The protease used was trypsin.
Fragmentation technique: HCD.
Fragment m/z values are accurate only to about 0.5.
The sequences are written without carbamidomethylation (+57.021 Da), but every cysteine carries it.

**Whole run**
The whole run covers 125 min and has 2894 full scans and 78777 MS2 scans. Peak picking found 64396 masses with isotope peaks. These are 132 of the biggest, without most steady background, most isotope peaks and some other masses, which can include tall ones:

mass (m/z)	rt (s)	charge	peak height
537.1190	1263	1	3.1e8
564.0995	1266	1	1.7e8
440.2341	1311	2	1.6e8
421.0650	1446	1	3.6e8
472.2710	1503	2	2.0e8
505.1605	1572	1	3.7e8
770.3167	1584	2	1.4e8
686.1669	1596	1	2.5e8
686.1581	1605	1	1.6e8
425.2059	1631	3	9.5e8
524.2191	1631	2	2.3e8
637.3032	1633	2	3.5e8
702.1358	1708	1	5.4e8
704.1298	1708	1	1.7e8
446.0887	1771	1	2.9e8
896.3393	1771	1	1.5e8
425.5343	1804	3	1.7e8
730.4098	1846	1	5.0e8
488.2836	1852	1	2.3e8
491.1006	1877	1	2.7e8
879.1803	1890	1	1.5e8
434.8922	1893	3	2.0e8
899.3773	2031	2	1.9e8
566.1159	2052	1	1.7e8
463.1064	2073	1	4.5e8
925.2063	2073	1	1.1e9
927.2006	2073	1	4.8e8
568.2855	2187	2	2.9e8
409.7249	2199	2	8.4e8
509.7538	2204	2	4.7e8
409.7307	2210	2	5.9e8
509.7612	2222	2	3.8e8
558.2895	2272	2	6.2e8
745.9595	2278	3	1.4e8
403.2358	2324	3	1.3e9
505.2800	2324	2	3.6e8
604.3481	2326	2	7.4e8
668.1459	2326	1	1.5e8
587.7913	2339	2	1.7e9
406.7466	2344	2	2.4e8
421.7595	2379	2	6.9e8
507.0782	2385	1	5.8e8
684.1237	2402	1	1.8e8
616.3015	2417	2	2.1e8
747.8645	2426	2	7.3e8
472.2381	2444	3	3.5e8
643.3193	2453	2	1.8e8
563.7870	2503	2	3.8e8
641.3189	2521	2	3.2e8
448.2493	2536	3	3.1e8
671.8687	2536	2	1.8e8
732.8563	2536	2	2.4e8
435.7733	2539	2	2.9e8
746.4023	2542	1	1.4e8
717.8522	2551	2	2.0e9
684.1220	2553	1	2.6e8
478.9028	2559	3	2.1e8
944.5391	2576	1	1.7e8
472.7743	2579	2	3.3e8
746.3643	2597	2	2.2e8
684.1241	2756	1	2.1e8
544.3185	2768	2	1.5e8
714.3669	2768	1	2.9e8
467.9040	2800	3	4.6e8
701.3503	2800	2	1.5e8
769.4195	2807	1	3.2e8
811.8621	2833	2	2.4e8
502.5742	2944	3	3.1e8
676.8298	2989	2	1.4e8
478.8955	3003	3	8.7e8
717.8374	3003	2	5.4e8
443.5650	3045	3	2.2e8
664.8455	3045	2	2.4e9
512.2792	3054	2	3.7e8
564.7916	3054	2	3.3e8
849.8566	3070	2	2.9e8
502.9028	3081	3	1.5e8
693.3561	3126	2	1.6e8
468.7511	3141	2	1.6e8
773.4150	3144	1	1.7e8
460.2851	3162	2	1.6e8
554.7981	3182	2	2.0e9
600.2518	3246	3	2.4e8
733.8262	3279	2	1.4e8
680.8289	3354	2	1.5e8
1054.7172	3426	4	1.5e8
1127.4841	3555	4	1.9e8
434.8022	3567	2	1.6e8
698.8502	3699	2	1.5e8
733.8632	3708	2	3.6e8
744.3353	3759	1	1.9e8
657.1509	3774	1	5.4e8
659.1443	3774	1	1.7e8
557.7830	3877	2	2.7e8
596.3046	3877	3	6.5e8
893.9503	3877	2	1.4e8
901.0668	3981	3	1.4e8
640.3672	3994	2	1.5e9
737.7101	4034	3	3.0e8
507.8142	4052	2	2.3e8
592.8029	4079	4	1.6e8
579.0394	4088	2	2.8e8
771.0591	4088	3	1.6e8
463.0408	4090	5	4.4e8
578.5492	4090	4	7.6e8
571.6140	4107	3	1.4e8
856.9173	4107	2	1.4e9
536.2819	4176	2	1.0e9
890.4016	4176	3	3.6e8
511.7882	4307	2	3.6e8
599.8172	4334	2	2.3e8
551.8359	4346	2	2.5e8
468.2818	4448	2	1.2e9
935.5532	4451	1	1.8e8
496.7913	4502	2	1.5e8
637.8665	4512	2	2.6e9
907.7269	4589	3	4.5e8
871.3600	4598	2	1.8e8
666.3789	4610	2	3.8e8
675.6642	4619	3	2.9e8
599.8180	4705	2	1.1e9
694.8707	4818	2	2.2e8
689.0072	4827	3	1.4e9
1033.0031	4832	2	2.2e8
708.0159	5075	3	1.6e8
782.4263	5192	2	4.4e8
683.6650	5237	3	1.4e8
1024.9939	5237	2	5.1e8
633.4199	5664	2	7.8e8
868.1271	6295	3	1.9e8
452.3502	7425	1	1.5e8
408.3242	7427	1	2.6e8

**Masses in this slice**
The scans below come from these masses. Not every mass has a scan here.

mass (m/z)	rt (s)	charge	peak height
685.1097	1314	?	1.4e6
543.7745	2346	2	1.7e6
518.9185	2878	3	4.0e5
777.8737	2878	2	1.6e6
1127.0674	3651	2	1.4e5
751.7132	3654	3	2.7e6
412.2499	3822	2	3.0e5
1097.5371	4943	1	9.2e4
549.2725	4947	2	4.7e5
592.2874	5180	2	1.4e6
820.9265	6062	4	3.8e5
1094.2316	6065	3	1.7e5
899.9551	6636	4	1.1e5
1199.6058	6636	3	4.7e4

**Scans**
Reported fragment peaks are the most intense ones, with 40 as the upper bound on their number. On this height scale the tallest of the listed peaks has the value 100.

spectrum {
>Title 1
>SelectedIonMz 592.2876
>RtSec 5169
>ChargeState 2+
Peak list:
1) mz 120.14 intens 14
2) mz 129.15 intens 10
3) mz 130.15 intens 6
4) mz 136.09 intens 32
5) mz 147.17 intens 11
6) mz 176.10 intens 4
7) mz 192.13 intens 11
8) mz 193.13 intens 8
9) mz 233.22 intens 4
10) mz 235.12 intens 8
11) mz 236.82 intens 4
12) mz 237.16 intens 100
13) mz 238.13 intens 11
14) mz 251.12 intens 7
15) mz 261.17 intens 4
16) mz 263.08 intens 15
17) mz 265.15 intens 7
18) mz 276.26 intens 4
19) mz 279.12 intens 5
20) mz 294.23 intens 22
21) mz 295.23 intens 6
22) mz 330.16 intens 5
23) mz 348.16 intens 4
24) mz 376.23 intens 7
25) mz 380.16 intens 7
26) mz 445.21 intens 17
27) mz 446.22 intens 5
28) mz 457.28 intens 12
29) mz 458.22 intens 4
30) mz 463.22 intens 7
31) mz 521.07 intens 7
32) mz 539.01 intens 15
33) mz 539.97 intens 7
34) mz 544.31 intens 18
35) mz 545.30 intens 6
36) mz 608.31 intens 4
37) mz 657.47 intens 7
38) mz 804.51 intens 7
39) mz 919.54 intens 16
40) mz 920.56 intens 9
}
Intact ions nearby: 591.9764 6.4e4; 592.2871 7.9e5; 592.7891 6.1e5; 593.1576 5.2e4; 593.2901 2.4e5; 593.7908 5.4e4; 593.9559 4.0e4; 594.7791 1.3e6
Peptide candidates:
1. TYDFLSYFK: 0.99
Labelled peaks: 147.17 is y1 | 294.23 is y2 | 457.28 is y3 | 544.31 is y4 | 657.47 is y5 | 804.51 is y6 | 919.54 is y7 | 265.15 is b2 | 380.16 is b3 | 129.15 is y1-H2O | 276.26 is y2-H2O | 237.16 is a2 | 120.14 is immonium F | 136.09 is immonium Y | 458.22 is y3 iso1 | 545.30 is y4 iso1 | 920.56 is y7 iso1

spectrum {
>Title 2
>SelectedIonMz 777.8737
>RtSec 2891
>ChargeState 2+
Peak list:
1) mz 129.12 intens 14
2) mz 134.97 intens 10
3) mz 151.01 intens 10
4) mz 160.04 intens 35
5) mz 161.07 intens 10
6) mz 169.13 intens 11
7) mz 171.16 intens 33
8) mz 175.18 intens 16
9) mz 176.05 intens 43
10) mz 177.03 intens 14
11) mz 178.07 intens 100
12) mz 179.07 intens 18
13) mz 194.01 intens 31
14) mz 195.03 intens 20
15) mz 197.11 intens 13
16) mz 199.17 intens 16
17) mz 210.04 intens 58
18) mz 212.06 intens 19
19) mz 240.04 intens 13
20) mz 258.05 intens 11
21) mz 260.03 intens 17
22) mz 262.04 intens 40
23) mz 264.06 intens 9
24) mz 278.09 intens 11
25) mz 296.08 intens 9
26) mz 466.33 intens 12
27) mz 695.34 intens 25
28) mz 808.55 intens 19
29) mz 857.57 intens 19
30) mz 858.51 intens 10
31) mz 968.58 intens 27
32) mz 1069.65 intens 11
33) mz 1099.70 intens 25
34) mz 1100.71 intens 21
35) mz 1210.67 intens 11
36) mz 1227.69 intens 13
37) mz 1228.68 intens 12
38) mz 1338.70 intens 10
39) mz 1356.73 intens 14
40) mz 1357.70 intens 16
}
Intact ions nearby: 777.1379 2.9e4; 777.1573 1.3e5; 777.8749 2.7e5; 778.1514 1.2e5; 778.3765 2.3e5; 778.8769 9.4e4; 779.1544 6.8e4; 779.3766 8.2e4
Peptide candidates:
1. VVEQMCITQYQR: 0.50
2. VVEQMCLTQYQR: 0.50
Mass alone cannot separate the I and L versions.
Labelled peaks, assuming the first: 175.18 is y1 | 466.33 is y3 | 695.34 is y5 | 808.55 is y6 | 968.58 is y7 | 1099.70 is y8 | 1227.69 is y9 | 1356.73 is y10 | 199.17 is b2 | 1210.67 is y9-NH3 | 1338.70 is y10-H2O | 171.16 is a2 | 1100.71 is y8 iso1 | 1228.68 is y9 iso1

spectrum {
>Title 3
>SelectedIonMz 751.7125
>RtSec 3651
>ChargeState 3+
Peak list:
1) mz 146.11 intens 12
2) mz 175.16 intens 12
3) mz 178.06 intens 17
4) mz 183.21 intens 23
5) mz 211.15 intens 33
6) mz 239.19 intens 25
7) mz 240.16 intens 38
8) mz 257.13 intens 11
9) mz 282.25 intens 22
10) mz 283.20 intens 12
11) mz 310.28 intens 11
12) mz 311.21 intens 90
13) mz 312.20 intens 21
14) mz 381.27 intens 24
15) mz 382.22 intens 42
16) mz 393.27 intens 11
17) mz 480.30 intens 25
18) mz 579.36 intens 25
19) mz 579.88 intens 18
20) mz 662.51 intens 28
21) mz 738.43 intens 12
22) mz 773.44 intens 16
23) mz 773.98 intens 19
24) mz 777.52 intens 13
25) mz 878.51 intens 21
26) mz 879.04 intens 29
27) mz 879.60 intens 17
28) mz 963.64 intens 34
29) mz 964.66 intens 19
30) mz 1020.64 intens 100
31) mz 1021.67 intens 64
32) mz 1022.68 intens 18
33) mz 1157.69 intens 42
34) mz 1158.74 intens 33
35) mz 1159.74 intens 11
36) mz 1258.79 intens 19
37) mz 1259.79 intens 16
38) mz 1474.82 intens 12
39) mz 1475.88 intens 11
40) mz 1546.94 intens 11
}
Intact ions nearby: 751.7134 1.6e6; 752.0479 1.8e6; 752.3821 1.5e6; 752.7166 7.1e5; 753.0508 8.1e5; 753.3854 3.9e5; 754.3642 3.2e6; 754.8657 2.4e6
Peptide candidates:
1. QQAAVPLASETHGGEDVAVFAR: 0.99
Labelled peaks: 175.16 is y1 | 393.27 is y3 | 282.25 is y5++ | 662.51 is y6 | 777.52 is y7 | 963.64 is y9 | 1020.64 is y10 | 1157.69 is y11 | 579.36 is y11++ | 1258.79 is y12 | 1474.82 is y14 | 773.44 is y15++ | 878.51 is y17++ | 257.13 is b2 | 239.19 is b2-H2O | 240.16 is b2-NH3 | 310.28 is b3-H2O | 311.21 is b3-NH3 | 381.27 is b4-H2O | 382.22 is b4-NH3 | 480.30 is b5-H2O | 964.66 is y9 iso1 | 1021.67 is y10 iso1 | 1158.74 is y11 iso1 | 1259.79 is y12 iso1 | 1475.88 is y14 iso1

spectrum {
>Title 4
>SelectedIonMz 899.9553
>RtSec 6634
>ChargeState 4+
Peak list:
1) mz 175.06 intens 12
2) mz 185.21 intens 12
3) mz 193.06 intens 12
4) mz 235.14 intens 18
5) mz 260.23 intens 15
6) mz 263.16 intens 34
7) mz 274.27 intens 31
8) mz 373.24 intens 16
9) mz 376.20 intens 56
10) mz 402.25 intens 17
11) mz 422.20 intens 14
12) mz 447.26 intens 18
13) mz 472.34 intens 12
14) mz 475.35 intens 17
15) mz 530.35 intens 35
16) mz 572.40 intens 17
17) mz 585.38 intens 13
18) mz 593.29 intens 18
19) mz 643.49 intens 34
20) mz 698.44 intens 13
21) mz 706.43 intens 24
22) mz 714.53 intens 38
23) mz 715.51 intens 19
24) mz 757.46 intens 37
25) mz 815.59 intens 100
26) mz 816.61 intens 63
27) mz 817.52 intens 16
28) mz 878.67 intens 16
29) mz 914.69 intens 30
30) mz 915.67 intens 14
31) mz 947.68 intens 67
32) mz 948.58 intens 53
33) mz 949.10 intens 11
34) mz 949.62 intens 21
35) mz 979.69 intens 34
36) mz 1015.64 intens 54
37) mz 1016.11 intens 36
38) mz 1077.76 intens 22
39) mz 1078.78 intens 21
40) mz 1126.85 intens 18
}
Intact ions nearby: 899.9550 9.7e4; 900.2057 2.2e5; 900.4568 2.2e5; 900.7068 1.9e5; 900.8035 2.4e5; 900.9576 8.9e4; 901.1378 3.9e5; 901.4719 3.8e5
Peptide candidates:
1. DSADGFLKIPSKMDFELYLGYEYVTALQNLR: 0.90
Labelled peaks: 402.25 is y3 | 530.35 is y4 | 643.49 is y5 | 714.53 is y6 | 815.59 is y7 | 914.69 is y8 | 1077.76 is y9 | 274.27 is b3 | 593.29 is b6 | 706.43 is b7 | 947.68 is b9 | 185.21 is b2-H2O | 715.51 is y6 iso1 | 816.61 is y7 iso1 | 915.67 is y8 iso1

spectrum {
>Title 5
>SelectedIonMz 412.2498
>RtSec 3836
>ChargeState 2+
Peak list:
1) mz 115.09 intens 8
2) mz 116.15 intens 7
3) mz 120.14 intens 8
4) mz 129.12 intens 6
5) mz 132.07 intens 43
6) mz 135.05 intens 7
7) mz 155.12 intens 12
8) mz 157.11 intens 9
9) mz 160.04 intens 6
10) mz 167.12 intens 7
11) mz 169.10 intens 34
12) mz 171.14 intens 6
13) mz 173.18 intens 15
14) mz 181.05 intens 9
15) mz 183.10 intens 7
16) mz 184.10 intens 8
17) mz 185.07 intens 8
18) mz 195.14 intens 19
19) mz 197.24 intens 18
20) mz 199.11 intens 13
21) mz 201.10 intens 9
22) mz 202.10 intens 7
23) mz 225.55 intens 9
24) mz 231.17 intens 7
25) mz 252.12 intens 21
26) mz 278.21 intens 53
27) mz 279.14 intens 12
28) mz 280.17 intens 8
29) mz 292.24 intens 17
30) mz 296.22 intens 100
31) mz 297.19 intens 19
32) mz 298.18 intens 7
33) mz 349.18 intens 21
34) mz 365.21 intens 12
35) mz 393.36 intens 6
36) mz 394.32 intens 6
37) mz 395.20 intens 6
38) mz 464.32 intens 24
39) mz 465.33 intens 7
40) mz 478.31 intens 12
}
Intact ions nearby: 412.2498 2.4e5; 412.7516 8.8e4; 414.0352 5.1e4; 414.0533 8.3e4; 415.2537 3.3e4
Peptide candidates:
1. ISPPTPVL: 0.70
2. anything else: 0.30
Labelled peaks: 132.07 is y1 | 231.17 is y2 | 201.10 is b2 | 183.10 is b2-H2O | 478.31 is b5-H2O | 173.18 is a2

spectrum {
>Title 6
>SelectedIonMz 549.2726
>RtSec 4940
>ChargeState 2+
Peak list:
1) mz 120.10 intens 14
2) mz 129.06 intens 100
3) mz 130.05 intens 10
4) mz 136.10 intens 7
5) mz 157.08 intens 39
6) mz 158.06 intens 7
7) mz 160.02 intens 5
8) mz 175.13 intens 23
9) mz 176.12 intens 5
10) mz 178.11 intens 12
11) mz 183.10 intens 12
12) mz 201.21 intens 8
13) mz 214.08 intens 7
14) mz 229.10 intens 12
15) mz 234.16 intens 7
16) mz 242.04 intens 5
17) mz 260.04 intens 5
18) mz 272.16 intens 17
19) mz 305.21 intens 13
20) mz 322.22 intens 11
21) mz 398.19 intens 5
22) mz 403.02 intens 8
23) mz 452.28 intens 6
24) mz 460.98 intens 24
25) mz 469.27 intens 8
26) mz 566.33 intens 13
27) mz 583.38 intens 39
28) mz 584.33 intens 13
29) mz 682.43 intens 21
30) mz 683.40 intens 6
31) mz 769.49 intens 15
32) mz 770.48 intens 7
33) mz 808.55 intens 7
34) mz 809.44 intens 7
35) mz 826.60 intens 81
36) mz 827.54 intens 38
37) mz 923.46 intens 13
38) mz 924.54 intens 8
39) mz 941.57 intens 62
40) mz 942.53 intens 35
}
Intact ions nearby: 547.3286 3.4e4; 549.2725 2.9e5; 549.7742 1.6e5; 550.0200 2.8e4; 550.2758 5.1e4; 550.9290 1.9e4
Peptide candidates:
1. [Carbamyl]-LDGSVNFFR: 0.85
2. anything else: 0.15
Labelled peaks: 175.13 is y1 | 322.22 is y2 | 469.27 is y3 | 583.38 is y4 | 682.43 is y5 | 769.49 is y6 | 826.60 is y7 | 941.57 is y8 | 157.08 is b1 | 272.16 is b2 | 923.46 is b8 | 305.21 is y2-NH3 | 452.28 is y3-NH3 | 566.33 is y4-NH3 | 808.55 is y7-H2O | 809.44 is y7-NH3 | 398.19 is b4-H2O | 129.06 is a1 | 120.10 is immonium F | 584.33 is y4 iso1 | 683.40 is y5 iso1 | 770.48 is y6 iso1 | 827.54 is y7 iso1 | 942.53 is y8 iso1

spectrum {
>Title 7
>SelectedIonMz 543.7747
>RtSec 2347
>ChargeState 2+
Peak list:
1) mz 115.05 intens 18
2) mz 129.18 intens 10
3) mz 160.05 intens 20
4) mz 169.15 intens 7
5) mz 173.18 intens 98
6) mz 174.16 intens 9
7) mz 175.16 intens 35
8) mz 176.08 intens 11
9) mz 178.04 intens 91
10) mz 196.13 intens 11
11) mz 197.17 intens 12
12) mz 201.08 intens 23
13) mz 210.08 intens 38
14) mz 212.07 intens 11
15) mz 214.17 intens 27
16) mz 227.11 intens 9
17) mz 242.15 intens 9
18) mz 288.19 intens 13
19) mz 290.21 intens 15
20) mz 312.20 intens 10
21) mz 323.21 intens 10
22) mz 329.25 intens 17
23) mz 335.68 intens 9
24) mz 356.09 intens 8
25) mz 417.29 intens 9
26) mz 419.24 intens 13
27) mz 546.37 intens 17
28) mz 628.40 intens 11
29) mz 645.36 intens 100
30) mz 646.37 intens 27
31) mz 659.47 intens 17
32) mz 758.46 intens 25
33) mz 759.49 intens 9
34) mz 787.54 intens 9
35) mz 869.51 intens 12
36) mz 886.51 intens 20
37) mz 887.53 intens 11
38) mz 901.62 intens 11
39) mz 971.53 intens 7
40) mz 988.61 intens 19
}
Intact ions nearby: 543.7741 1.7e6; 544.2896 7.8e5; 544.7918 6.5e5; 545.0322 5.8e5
Peptide candidates:
1. SIQIPEEDR: 0.99
Labelled peaks: 175.16 is y1 | 290.21 is y2 | 419.24 is y3 | 645.36 is y5 | 323.21 is y5++ | 758.46 is y6 | 886.51 is y7 | 201.08 is b2 | 329.25 is b3 | 869.51 is y7-NH3 | 312.20 is b3-NH3 | 173.18 is a2 | 646.37 is y5 iso1 | 759.49 is y6 iso1 | 887.53 is y7 iso1

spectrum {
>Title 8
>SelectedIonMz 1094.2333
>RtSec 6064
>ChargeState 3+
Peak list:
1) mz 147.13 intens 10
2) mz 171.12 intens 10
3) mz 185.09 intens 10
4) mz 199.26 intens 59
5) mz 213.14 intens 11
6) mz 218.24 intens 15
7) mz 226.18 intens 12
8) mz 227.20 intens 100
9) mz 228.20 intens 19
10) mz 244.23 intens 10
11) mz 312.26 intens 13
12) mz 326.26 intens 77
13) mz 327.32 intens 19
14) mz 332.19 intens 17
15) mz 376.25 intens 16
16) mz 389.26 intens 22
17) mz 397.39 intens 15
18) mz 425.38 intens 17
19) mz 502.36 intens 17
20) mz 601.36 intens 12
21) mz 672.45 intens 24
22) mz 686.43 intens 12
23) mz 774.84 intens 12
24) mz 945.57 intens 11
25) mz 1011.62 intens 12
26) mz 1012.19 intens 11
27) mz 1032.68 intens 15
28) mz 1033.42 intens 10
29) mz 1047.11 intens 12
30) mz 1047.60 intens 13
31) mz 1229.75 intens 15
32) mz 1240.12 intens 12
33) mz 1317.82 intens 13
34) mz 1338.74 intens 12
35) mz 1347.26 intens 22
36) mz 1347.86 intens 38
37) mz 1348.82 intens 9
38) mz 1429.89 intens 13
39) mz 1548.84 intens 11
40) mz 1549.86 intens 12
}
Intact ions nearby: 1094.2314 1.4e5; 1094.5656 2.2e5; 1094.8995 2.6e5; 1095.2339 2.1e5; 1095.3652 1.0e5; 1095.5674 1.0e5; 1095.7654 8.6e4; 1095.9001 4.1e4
Peptide candidates:
1. LLVVYPWTQRFFEHFGDLSSADAVLGNAK: 0.99
Labelled peaks: 147.13 is y1 | 218.24 is y2 | 332.19 is y3 | 389.26 is y4 | 502.36 is y5 | 601.36 is y6 | 672.45 is y7 | 945.57 is y10 | 1032.68 is y11 | 1317.82 is y14 | 1347.26 is y24++ | 227.20 is b2 | 326.26 is b3 | 425.38 is b4 | 199.26 is a2 | 397.39 is a4

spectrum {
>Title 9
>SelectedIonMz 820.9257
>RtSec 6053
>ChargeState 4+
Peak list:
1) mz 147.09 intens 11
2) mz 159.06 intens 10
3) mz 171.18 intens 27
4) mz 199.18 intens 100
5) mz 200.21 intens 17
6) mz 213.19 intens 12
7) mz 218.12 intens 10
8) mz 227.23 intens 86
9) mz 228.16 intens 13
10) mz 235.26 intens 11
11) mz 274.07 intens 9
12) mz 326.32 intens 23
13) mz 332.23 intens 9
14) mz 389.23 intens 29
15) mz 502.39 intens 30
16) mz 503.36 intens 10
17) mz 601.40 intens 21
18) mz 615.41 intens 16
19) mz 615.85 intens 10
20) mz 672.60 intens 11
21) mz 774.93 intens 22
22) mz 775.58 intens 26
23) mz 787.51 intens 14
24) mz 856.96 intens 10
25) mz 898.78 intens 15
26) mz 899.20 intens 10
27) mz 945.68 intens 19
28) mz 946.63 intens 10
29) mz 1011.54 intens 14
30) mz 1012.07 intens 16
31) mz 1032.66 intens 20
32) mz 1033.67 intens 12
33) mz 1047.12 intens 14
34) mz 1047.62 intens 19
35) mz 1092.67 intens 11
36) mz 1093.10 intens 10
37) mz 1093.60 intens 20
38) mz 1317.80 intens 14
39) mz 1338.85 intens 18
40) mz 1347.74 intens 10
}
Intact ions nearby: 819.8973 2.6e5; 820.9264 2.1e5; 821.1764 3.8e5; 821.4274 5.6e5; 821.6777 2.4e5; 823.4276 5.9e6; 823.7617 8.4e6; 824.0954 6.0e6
Same neutral mass as scan 8, at another charge and at about the same time. Shared peaks include scan 8's y3, y4, y5, y6, y7, y10, y11 and y14.
Peptide candidates:
1. LLVVYPWTQRFFEHFGDLSSADAVLGNAK: 0.99
Labelled peaks: 147.09 is y1 | 218.12 is y2 | 332.23 is y3 | 389.23 is y4 | 502.39 is y5 | 601.40 is y6 | 672.60 is y7 | 787.51 is y8 | 945.68 is y10 | 1032.66 is y11 | 1317.80 is y14 | 898.78 is y24+++ | 227.23 is b2 | 326.32 is b3 | 213.19 is b4++ | 856.96 is y17-H2O++ | 199.18 is a2 | 159.06 is immonium W | 503.36 is y5 iso1 | 946.63 is y10 iso1 | 1033.67 is y11 iso1

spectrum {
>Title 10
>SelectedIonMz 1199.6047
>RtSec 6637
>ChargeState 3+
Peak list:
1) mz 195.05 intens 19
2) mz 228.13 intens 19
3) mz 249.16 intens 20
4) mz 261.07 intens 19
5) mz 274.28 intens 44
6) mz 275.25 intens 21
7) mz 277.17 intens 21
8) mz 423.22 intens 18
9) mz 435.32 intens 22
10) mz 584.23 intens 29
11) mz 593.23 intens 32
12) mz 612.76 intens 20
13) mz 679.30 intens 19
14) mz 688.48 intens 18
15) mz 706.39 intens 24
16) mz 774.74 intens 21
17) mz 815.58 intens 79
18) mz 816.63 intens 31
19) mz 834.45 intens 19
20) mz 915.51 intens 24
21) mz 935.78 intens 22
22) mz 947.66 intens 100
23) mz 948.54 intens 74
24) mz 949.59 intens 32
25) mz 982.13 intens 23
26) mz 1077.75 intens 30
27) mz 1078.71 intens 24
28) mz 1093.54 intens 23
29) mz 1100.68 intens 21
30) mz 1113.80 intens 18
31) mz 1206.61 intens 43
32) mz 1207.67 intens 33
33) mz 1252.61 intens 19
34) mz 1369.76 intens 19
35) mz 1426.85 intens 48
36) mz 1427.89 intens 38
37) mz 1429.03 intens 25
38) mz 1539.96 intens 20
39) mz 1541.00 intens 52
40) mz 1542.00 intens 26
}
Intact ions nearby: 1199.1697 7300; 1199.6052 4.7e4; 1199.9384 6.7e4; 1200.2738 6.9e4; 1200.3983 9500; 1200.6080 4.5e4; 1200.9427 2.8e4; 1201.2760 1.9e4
Same neutral mass as scan 4, at another charge and at about the same time. Shared peaks include scan 4's b3, b6, b7, b9, y7 and y9.
Peptide candidates:
1. DSADGFLKIPSKMDFELYLGYEYVTALQNLR: 0.90
Labelled peaks: 815.58 is y7 | 1077.75 is y9 | 1206.61 is y10 | 1369.76 is y11 | 1426.85 is y12 | 1539.96 is y13 | 274.28 is b3 | 593.23 is b6 | 706.39 is b7 | 834.45 is b8 | 947.66 is b9 | 688.48 is b7-H2O | 1113.80 is b11-H2O | 816.63 is y7 iso1 | 948.54 is b9 iso1 | 1078.71 is y9 iso1 | 1207.67 is y10 iso1 | 1427.89 is y12 iso1

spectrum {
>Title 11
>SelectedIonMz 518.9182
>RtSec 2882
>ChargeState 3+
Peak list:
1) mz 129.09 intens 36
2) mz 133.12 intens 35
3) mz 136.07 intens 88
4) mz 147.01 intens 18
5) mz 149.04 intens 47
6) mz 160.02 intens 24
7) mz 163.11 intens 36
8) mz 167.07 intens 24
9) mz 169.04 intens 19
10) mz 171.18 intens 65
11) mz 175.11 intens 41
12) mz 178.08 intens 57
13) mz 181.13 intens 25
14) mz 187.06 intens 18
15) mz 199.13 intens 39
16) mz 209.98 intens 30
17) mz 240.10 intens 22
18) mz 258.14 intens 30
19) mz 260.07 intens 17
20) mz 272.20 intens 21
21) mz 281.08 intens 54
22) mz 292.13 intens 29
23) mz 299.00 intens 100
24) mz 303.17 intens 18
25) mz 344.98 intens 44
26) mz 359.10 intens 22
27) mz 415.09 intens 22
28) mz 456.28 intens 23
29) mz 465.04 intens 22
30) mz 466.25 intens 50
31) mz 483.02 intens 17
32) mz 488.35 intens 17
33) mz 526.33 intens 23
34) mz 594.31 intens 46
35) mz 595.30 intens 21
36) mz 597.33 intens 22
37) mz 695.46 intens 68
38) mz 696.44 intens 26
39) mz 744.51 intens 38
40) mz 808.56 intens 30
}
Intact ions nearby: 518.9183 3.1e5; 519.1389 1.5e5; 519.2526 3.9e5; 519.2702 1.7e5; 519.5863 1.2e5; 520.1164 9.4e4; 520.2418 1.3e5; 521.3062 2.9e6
Peptide candidates:
1. VVEQMCITQYQR: 0.50
2. VVEQMCLTQYQR: 0.50
Mass alone cannot separate the I and L versions.
Labelled peaks, assuming the first: 175.11 is y1 | 303.17 is y2 | 466.25 is y3 | 594.31 is y4 | 695.46 is y5 | 808.56 is y6 | 199.13 is b2 | 456.28 is b4 | 181.13 is b2-H2O | 171.18 is a2 | 136.07 is immonium Y | 595.30 is y4 iso1 | 696.44 is y5 iso1

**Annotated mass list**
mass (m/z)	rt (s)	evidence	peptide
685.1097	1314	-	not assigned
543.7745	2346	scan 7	SIQIPEEDR
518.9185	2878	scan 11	VVEQMCITQYQR (I or L uncertain)
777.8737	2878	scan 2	VVEQMCITQYQR (I or L uncertain)
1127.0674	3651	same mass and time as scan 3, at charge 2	QQAAVPLASETHGGEDVAVFAR
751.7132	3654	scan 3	QQAAVPLASETHGGEDVAVFAR
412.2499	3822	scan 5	ISPPTPVL (uncertain)
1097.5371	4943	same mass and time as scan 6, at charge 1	[Carbamyl]-LDGSVNFFR
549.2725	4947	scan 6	[Carbamyl]-LDGSVNFFR
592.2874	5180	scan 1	TYDFLSYFK
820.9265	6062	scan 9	LLVVYPWTQRFFEHFGDLSSADAVLGNAK
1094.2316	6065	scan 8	LLVVYPWTQRFFEHFGDLSSADAVLGNAK
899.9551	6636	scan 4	DSADGFLKIPSKMDFELYLGYEYVTALQNLR
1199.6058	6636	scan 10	DSADGFLKIPSKMDFELYLGYEYVTALQNLR